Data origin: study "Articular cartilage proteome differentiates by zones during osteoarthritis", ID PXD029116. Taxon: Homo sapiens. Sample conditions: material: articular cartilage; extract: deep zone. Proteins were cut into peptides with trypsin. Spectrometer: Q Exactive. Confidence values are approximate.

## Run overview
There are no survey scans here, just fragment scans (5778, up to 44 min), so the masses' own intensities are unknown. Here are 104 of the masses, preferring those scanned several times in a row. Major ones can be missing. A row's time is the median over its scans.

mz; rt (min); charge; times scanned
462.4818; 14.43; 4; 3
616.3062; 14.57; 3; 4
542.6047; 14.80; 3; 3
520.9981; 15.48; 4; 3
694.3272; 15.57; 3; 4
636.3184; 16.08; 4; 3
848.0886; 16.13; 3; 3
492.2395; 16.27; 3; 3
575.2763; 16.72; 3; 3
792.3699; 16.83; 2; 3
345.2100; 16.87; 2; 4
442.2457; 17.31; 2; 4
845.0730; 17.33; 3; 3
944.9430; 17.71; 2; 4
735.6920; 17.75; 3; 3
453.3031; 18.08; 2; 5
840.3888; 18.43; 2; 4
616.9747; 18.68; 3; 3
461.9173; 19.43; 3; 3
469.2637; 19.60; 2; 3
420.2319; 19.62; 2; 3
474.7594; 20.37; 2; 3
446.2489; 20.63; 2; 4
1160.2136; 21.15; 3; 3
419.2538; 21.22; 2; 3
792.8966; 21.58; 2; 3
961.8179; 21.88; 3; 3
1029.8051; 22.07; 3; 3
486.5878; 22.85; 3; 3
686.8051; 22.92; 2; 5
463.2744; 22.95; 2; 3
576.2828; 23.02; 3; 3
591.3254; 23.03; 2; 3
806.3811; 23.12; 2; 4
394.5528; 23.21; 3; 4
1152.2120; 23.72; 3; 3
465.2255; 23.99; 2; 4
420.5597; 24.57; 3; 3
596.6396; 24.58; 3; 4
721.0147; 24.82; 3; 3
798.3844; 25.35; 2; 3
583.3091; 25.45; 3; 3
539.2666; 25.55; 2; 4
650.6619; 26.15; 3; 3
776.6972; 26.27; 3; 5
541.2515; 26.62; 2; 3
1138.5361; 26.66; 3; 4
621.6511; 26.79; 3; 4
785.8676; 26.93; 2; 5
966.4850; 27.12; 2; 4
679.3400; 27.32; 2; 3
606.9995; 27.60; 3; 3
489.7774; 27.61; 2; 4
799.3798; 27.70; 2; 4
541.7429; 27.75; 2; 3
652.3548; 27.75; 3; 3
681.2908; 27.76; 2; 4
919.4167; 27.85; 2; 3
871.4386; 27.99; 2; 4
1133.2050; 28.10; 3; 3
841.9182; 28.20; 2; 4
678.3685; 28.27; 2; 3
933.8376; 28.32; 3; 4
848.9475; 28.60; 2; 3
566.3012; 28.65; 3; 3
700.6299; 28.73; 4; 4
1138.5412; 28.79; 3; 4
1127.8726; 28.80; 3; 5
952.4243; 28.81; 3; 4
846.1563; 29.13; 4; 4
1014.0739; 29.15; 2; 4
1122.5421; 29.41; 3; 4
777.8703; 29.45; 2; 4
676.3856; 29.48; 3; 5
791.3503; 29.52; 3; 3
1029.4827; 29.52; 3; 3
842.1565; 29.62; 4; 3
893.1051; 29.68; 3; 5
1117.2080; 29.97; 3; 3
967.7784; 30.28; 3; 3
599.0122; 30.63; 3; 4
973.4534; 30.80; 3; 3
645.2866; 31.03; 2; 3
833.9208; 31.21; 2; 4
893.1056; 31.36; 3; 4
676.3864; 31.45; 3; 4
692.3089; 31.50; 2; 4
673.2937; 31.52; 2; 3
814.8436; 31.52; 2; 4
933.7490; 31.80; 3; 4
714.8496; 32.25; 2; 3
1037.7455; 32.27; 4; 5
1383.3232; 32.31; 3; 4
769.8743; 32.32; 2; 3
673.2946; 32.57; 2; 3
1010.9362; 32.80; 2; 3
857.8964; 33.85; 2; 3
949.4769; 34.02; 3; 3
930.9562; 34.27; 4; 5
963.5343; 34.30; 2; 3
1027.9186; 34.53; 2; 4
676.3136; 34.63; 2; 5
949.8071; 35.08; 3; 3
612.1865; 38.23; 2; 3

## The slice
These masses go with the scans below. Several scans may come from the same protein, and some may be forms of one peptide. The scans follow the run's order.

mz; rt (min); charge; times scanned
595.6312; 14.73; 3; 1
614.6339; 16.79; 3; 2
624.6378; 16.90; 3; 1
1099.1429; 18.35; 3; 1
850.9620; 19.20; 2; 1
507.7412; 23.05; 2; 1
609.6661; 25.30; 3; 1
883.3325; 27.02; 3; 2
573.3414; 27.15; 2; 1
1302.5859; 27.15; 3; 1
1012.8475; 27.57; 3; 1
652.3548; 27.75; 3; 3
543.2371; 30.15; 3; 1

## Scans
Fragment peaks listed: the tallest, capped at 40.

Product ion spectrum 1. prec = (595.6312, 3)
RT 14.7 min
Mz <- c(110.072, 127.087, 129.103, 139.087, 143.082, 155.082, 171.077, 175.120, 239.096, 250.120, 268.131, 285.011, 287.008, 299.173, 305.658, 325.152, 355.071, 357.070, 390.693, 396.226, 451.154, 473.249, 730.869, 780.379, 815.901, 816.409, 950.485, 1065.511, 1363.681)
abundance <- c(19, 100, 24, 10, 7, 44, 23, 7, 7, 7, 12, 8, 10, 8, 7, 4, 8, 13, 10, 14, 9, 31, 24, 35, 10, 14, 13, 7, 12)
Ions assigned: {"immonium H": 110.072, "a2": 127.087, "internal P[Oxidation]G-CO": 143.082, "b2": 155.082, "internal P[Oxidation]G": 171.077, "y1": 175.120, "b3-H2O": 250.120, "b3": 268.131, "internal P[Oxidation]GK": 299.173, "y5++": 305.658, "b4": 325.152, "y7++": 390.693, "internal PP[Oxidation]GK": 396.226, "y4": 473.249, "y14++": 730.869, "y7": 780.379, "y16++": 815.901, "y16++ iso1": 816.409, "y9": 950.485, "y10": 1065.511, "y13": 1363.681}
Candidates:
* GPP[Oxidation]GPP[Oxidation]GKDGLP[Oxidation]GHP[Oxidation]GQR (leaning)
Source protein: Collagen alpha-1(XI) chain (COL11A1, P12107) (or a close relative), if the peptide is right

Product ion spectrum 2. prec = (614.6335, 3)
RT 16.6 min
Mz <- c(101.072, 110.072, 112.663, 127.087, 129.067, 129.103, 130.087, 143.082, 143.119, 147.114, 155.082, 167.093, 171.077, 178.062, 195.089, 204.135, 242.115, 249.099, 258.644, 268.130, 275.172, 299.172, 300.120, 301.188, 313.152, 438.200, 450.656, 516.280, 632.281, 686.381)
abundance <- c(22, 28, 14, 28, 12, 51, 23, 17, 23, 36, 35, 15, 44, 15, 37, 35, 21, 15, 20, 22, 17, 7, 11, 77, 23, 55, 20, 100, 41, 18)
Ions assigned: {"immonium Q": 101.072, "immonium H": 110.072, "internal GP-CO": 127.087, "internal GA": 129.067, "y1-H2O": 129.103, "y1-NH3": 130.087, "internal AA": 143.082, "y1": 147.114, "internal GP": 155.082, "a2": 167.093, "internal P[Oxidation]G": 171.077, "b2": 195.089, "y2": 204.135, "internal P[Oxidation]GA": 242.115, "y6++": 258.644, "internal P[Oxidation]GP": 268.130, "y3": 275.172, "internal QGL": 299.172, "internal P[Oxidation]GE": 300.120, "internal P[Oxidation]GAA": 313.152, "internal P[Oxidation]GPP[Oxidation]G": 438.200, "y6": 516.280, "b7": 632.281, "y8": 686.381}
Candidates:
* GHP[Oxidation]GPP[Oxidation]GPP[Oxidation]GEQGLP[Oxidation]GAAGK (doubtful)
Source protein: Collagen alpha-1(XI) chain (COL11A1, P12107), if the peptide is right

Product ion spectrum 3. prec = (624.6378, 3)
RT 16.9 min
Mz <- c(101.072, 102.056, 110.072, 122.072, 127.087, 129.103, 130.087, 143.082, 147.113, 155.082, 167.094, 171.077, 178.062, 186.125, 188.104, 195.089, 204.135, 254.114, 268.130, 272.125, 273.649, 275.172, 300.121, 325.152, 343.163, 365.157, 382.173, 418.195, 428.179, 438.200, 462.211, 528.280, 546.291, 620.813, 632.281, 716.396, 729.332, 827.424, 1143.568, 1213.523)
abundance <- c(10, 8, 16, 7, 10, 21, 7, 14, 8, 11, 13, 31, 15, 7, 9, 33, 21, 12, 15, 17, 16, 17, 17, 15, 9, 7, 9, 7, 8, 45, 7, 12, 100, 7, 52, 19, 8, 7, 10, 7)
Ions assigned: {"immonium Q": 101.072, "immonium E": 102.056, "immonium H": 110.072, "internal GP-CO": 127.087, "y1-H2O": 129.103, "y1-NH3": 130.087, "internal P[Oxidation]G-CO": 143.082, "y1": 147.113, "internal GP": 155.082, "a2": 167.094, "internal P[Oxidation]G": 171.077, "y2-H2O": 186.125, "b2": 195.089, "y2": 204.135, "internal P[Oxidation]GT-H2O": 254.114, "internal P[Oxidation]GP": 268.130, "internal P[Oxidation]GT": 272.125, "y6++": 273.649, "y3": 275.172, "internal P[Oxidation]GE": 300.121, "internal GPP[Oxidation]G": 325.152, "internal P[Oxidation]GTA": 343.163, "b4": 365.157, "internal P[Oxidation]GEQ": 428.179, "internal P[Oxidation]GPP[Oxidation]G": 438.200, "b5": 462.211, "y6-H2O": 528.280, "y6": 546.291, "y13++": 620.813, "b7": 632.281, "y8": 716.396, "b8": 729.332, "y9-NH3": 827.424, "y12": 1143.568, "b13": 1213.523}
Candidates:
* GHP[Oxidation]GPP[Oxidation]GPP[Oxidation]GEQGLP[Oxidation]GTAGK (leaning)
Source protein: Collagen alpha-2(XI) chain (COL11A2, P13942), if the peptide is right

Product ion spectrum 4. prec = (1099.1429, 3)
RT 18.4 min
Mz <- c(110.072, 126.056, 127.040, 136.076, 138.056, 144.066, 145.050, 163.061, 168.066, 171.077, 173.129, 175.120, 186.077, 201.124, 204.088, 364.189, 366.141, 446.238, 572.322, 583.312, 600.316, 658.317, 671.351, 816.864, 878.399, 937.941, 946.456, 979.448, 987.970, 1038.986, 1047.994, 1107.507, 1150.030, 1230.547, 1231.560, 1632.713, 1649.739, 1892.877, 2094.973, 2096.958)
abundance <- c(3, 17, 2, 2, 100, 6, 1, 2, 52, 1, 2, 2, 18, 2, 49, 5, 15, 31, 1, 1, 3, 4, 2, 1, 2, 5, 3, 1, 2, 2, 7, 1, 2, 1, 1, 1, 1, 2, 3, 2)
Ions assigned: {"immonium H": 110.072, "immonium Y": 136.076, "HexNAc fragment": 138.056, "HexNAc fragment": 144.066, "HexNAc-2H2O": 168.066, "a2": 173.129, "y1": 175.120, "HexNAc-H2O": 186.077, "b2": 201.124, "HexNAc": 204.088, "b3": 364.189, "HexHexNAc": 366.141, "y4": 446.238, "a5": 572.322, "b5": 600.316, "y6": 658.317, "b6": 671.351, "y8": 878.399, "Y0++": 946.456, "y9": 979.448, "Y1++": 1047.994, "y10": 1107.507, "Y3++": 1230.547, "Y1": 2094.973}
Candidates:
* TVYVHANQTGYPDPSSR carrying about 1404 Da of N-glycan of unsettled composition (fairly confident)
Source protein: Aggrecan core protein (ACAN, P16112)

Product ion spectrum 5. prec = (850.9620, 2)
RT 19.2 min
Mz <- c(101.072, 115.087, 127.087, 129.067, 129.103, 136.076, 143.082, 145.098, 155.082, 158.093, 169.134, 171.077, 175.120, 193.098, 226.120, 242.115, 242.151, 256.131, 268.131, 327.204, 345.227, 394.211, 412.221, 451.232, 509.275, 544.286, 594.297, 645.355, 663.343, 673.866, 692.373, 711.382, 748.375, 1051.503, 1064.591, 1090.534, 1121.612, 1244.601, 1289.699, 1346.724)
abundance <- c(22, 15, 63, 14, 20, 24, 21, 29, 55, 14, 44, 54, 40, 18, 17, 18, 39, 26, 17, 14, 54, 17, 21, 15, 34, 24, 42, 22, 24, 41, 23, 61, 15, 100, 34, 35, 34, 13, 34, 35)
Ions assigned: {"y1-NH3": 158.093, "y1": 175.120, "internal GPA": 226.120, "b3": 256.131, "y3": 345.227, "b5-H2O": 394.211, "b5": 412.221, "internal PAGPAG": 451.232, "b6": 509.275, "y14++": 645.355, "y15++": 673.866, "y7": 711.382, "y11": 1064.591, "y12": 1121.612, "y14": 1289.699, "y15": 1346.724}
Candidates:
* TGPVGPAGPAGKPGPDGLR (confident)
Source protein: Collagen alpha-2(XI) chain (COL11A2, P13942)

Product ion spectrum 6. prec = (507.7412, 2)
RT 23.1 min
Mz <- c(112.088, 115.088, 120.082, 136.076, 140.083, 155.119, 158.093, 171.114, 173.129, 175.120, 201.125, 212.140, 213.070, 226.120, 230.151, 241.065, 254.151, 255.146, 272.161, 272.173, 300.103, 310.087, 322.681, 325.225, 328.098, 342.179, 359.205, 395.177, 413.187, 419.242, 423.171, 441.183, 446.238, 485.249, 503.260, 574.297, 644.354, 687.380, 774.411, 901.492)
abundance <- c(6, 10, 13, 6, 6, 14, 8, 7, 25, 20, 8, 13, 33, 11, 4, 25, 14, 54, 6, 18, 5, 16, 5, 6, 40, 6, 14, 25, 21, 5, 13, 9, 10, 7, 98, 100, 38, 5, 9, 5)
Ions assigned: {"immonium R-NH3": 112.088, "y1-NH3": 158.093, "internal SL-CO": 173.129, "y1": 175.120, "internal SL": 201.125, "a2": 213.070, "b2": 241.065, "internal SLA-H2O": 254.151, "y2-NH3": 255.146, "internal SLA": 272.161, "y2": 272.173, "a3": 300.103, "b3-H2O": 310.087, "b3": 328.098, "y3-NH3": 342.179, "y3": 359.205, "a4": 413.187, "b4-H2O": 423.171, "b4": 441.183, "y4": 446.238, "y5-H2O": 485.249, "y5": 503.260, "y6": 574.297, "y7": 687.380, "y8": 774.411}
Candidates:
* C[Pyro-carbamidomethyl]PSLAGSSPR (leaning)
Source protein: Cartilage intermediate layer protein 2 (CILP2, Q8IUL8), if the peptide is right

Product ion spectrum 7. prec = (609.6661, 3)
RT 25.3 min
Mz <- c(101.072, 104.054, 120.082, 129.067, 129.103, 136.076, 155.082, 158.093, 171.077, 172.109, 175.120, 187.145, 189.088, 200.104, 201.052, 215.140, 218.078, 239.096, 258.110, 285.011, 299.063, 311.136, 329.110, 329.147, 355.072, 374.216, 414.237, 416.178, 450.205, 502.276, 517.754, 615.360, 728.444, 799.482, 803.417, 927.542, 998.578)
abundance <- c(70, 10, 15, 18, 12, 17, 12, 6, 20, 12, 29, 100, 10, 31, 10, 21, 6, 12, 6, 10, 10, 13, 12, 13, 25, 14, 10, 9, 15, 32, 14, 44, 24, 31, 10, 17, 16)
Ions assigned: {"immonium Q": 101.072, "y1-NH3": 158.093, "internal AQ-CO": 172.109, "y1": 175.120, "a2": 187.145, "internal AQ": 200.104, "b2": 215.140, "internal QE": 258.110, "internal AQE-H2O": 311.136, "internal AQE": 329.147, "y3": 374.216, "internal SAQE": 416.178, "y4": 502.276, "y5": 615.360, "y6": 728.444, "y7": 799.482, "y8": 927.542, "y9": 998.578}
Candidates:
* TISAQEAQAQAILQQAR (confident)
Source protein: Collagen alpha-1(XI) chain (COL11A1, P12107)

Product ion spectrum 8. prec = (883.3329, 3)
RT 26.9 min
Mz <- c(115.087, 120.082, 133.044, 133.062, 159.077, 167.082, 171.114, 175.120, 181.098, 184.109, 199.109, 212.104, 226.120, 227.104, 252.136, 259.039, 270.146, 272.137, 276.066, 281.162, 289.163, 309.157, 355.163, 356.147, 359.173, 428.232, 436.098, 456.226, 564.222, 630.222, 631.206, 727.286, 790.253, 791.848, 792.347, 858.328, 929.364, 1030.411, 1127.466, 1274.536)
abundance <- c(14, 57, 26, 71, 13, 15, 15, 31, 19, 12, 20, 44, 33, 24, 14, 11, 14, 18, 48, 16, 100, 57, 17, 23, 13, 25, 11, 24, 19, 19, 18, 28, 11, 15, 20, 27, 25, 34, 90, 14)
Ions assigned: {"immonium F": 120.082, "immonium C(cam)": 133.044, "internal PT-CO": 171.114, "y1": 175.120, "internal PT-H2O": 181.098, "internal PN-CO": 184.109, "internal PT": 199.109, "internal PN": 212.104, "internal PQ": 226.120, "internal PTA-H2O": 252.136, "internal PTA": 270.146, "y2-NH3": 272.137, "b2": 276.066, "y2": 289.163, "internal PPN": 309.157, "internal PQE": 355.163, "internal PNF": 359.173, "internal C[Carbamidomethyl]DC[Carbamidomethyl]": 436.098, "internal PPNF": 456.226, "y4": 564.222, "b5": 630.222, "y5": 727.286, "b6": 790.253, "y13++": 791.848, "y13++ iso1": 792.347, "y6": 858.328, "y7": 929.364, "y8": 1030.411, "y9": 1127.466, "y10": 1274.536}
Candidates:
* DC[Carbamidomethyl]PQEC[Carbamidomethyl]DC[Carbamidomethyl]PPNFPTAMYC[Carbamidomethyl]DNR picked at isotope +1 (tentative)
* DC[Carbamidomethyl]PQEC[Carbamidomethyl]DC[Carbamidomethyl]PPN[Deamidated]FPTAMYC[Carbamidomethyl]DNR (doubtful)
Source protein: Fibromodulin (FMOD, Q06828)

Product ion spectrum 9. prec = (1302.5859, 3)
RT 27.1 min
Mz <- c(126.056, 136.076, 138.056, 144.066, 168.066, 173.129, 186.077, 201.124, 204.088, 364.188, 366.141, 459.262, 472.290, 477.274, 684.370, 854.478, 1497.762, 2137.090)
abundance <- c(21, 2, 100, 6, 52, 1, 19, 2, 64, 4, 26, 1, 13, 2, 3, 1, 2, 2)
Ions assigned: no assignments
Candidates: unknown

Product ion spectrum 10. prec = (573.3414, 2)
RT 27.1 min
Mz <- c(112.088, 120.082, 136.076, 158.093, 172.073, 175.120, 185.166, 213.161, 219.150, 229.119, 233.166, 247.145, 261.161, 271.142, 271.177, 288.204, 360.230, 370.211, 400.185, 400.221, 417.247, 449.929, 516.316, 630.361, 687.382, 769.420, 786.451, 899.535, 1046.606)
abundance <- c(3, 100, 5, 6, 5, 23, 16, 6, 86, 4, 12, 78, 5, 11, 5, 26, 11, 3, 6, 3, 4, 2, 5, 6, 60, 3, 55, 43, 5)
Ions assigned: {"immonium R-NH3": 112.088, "immonium F": 120.082, "y1-NH3": 158.093, "internal GN": 172.073, "y1": 175.120, "internal LV-CO": 185.166, "internal LV": 213.161, "a2": 219.150, "internal VE": 229.119, "internal FL-CO": 233.166, "b2": 247.145, "internal FL": 261.161, "internal VGN": 271.142, "y2-NH3": 271.177, "y2": 288.204, "b3": 360.230, "internal VGNV": 370.211, "internal GNVE": 400.185, "y3-NH3": 400.221, "y3": 417.247, "b5": 516.316, "b6": 630.361, "y6": 687.382, "y7-NH3": 769.420, "y7": 786.451, "y8": 899.535, "y9": 1046.606}
Candidates:
* VFLVGNVEIR (confident)
Source protein: Cartilage intermediate layer protein 2 (CILP2, Q8IUL8)

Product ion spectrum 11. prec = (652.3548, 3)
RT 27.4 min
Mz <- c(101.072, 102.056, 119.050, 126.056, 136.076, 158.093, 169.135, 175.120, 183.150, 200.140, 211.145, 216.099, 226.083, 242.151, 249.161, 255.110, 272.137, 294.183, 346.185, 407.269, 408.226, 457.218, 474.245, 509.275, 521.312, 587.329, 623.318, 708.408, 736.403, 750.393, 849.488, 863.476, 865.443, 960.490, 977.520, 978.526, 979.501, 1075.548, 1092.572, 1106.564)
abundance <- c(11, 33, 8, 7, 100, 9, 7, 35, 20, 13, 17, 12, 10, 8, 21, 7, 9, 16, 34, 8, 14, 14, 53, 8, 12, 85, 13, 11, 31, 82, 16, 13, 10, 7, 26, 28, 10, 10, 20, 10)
Ions assigned: {"immonium Q": 101.072, "immonium E": 102.056, "immonium Y": 136.076, "y1-NH3": 158.093, "y1": 175.120, "a2": 183.150, "b2": 211.145, "internal NT": 216.099, "internal LQ": 242.151, "y2-NH3": 272.137, "internal PPV": 294.183, "y3": 346.185, "b4": 407.269, "internal PPVN": 408.226, "y4-NH3": 457.218, "y4": 474.245, "internal PPVNT": 509.275, "b5": 521.312, "y5": 587.329, "internal PPVNTN": 623.318, "a7": 708.408, "b7": 736.403, "y6": 750.393, "b8": 849.488, "y7": 863.476, "y8-NH3": 960.490, "y8": 977.520, "b9": 978.526, "b10-NH3": 1075.548, "b10": 1092.572, "y9": 1106.564}
Candidates:
* IPPVNTNLENLYLQGNR (confident)
Source protein: Fibromodulin (FMOD, Q06828)

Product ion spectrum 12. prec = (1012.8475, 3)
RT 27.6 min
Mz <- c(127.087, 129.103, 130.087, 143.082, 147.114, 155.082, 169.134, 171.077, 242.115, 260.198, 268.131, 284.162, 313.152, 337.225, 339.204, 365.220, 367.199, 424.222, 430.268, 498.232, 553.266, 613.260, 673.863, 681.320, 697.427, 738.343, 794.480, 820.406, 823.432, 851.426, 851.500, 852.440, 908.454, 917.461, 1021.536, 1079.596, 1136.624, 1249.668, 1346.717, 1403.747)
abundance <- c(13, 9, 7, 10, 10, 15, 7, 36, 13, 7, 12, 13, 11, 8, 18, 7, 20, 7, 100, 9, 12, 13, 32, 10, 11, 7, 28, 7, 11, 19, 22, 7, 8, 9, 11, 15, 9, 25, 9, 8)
Ions assigned: {"internal GP-CO": 127.087, "y1-H2O": 129.103, "y1-NH3": 130.087, "internal AA": 143.082, "y1": 147.114, "internal GP": 155.082, "internal P[Oxidation]G": 171.077, "internal P[Oxidation]GA": 242.115, "y2": 260.198, "internal P[Oxidation]GP": 268.131, "b3": 284.162, "internal P[Oxidation]GAA": 313.152, "internal PPGL": 365.220, "internal P[Oxidation]GPV": 367.199, "internal P[Oxidation]GPVG": 424.222, "y4": 430.268, "internal P[Oxidation]GAAGQ": 498.232, "internal P[Oxidation]GPVGE": 553.266, "y14++": 673.863, "y7": 697.427, "y8": 794.480, "a9": 823.432, "b9": 851.426, "y9": 851.500, "b10": 908.454, "b11": 1021.536, "y11": 1079.596, "y12": 1136.624, "y13": 1249.668, "y14": 1346.717, "y15": 1403.747}
Candidates:
* GIP[Oxidation]GPVGEQGLP[Oxidation]GAAGQDGPP[Oxidation]GPMGPPGLP[Oxidation]GLK (leaning)
Source protein: Collagen alpha-1(XI) chain (COL11A1, P12107), if the peptide is right

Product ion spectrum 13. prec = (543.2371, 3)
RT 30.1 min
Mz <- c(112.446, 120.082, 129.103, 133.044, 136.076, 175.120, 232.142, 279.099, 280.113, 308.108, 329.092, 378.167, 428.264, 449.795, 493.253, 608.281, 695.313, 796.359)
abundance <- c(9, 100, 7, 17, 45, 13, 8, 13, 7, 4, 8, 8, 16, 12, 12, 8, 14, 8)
Ions assigned: {"immonium F": 120.082, "immonium C(cam)": 133.044, "immonium Y": 136.076, "y1": 175.120, "y2": 232.142, "b2": 279.099, "internal FC[Carbamidomethyl]-CO": 280.113, "internal FC[Carbamidomethyl]": 308.108, "b3": 378.167, "y4": 493.253, "y5": 608.281, "y6": 695.313, "y7": 796.359}
Candidates:
* YDVFC[Carbamidomethyl]FTSN[Deamidated]FNGR (leaning)
* YDVFC[Carbamidomethyl]FTSNFN[Deamidated]GR (doubtful)
Source protein: Hyaluronan and proteoglycan link protein 1 (HAPLN1, P10915)

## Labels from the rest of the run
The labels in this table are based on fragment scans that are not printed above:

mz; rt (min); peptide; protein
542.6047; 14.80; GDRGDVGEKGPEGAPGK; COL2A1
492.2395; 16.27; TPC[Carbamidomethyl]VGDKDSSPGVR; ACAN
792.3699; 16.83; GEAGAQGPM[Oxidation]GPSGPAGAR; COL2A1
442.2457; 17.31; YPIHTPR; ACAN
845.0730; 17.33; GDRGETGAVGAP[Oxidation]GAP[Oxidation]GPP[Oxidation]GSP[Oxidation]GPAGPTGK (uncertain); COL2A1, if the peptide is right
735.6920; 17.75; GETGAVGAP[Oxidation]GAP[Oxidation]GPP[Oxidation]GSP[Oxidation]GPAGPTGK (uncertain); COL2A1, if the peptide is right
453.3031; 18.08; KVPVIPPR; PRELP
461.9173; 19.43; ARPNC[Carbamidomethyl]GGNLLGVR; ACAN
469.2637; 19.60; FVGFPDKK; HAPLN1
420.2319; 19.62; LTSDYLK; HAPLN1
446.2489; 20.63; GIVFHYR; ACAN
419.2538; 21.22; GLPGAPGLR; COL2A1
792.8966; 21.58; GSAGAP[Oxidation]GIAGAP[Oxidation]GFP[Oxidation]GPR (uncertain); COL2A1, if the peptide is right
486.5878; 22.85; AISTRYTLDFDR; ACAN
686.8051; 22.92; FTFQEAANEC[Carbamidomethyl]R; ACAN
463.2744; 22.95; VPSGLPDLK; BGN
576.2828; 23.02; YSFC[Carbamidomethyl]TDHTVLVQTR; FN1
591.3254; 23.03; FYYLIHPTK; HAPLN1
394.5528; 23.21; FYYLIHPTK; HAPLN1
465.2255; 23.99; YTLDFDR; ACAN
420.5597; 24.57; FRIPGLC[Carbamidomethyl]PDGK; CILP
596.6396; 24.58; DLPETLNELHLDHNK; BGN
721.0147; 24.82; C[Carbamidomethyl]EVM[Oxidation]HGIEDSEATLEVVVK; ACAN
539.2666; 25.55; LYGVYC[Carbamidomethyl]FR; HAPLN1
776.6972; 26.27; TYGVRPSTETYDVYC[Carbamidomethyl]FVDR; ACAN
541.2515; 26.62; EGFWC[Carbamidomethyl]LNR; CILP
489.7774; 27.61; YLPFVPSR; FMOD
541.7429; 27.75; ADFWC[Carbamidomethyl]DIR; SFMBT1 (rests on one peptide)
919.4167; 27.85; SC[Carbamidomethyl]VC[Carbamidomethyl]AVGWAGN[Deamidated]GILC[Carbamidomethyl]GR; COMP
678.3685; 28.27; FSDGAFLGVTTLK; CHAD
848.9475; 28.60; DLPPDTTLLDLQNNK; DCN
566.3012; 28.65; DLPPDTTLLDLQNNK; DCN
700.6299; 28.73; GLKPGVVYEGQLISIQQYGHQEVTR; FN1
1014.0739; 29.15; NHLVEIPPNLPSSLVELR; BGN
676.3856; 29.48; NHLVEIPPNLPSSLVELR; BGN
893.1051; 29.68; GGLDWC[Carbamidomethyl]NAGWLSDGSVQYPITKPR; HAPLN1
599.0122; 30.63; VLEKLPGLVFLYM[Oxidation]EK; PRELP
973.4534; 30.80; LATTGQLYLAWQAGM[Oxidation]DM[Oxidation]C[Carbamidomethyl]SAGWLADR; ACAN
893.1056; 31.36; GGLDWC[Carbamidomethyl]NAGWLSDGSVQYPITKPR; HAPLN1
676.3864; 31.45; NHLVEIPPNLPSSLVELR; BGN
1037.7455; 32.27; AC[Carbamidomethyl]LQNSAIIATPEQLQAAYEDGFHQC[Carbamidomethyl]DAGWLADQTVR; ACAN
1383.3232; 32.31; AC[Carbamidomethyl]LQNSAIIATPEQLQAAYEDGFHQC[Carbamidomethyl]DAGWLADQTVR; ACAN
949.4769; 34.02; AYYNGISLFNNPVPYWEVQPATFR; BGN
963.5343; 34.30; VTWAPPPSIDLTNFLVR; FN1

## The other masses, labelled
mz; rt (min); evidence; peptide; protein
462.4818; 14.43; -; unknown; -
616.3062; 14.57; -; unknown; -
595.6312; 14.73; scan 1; GPP[Oxidation]GPP[Oxidation]GKDGLP[Oxidation]GHP[Oxidation]GQR (uncertain); COL11A1 (or a close relative), if the peptide is right
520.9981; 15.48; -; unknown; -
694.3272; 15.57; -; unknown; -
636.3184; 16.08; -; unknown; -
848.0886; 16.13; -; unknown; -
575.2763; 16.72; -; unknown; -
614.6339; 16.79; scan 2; GHP[Oxidation]GPP[Oxidation]GPP[Oxidation]GEQGLP[Oxidation]GAAGK (only a guess); COL11A1, if the peptide is right
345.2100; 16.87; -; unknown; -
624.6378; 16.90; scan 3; GHP[Oxidation]GPP[Oxidation]GPP[Oxidation]GEQGLP[Oxidation]GTAGK (uncertain); COL11A2, if the peptide is right
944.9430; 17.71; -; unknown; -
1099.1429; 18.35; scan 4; TVYVHANQTGYPDPSSR, glycosylated (about 1404 Da of glycan, composition uncertain); ACAN
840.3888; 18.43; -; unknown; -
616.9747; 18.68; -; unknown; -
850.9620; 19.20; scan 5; TGPVGPAGPAGKPGPDGLR; COL11A2
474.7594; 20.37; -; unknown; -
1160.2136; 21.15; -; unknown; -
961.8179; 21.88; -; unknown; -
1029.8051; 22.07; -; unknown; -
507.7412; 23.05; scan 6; C[Pyro-carbamidomethyl]PSLAGSSPR (uncertain); CILP2, if the peptide is right
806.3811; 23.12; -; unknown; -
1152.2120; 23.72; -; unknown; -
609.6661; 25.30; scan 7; TISAQEAQAQAILQQAR; COL11A1
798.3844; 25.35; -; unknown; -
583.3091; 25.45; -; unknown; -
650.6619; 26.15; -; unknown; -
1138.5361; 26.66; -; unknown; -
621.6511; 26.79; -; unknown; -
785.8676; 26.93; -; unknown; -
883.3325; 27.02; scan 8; DC[Carbamidomethyl]PQEC[Carbamidomethyl]DC[Carbamidomethyl]PPNFPTAMYC[Carbamidomethyl]DNR picked at isotope +1 (modification uncertain); FMOD
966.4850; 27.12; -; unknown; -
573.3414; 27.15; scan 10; VFLVGNVEIR; CILP2
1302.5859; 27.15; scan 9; unknown; -
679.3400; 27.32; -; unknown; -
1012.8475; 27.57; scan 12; GIP[Oxidation]GPVGEQGLP[Oxidation]GAAGQDGPP[Oxidation]GPMGPPGLP[Oxidation]GLK (uncertain); COL11A1, if the peptide is right
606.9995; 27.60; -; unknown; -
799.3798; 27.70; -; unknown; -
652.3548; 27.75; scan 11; IPPVNTNLENLYLQGNR; FMOD
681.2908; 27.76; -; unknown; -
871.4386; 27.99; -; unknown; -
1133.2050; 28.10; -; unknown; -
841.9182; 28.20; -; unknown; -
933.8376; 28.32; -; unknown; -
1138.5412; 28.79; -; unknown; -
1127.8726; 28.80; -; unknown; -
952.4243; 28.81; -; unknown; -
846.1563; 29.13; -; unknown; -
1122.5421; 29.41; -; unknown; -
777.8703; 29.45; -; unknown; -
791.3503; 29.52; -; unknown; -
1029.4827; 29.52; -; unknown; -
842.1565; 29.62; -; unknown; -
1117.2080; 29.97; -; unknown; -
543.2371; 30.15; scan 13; YDVFC[Carbamidomethyl]FTSN[Deamidated]FNGR (site uncertain); HAPLN1
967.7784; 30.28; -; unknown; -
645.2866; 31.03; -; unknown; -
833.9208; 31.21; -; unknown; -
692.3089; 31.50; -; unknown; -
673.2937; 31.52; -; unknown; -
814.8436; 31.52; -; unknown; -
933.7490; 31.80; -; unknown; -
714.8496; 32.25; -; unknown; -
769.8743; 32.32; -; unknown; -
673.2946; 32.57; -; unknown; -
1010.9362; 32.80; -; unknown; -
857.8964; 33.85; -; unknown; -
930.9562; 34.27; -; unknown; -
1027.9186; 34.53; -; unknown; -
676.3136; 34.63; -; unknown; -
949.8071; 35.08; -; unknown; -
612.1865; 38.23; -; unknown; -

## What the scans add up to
- Scans 8 and 11: 2 peptides of Fibromodulin (FMOD, Q06828). These scans cover residues 75-95 and 308-324 of its 376 residues.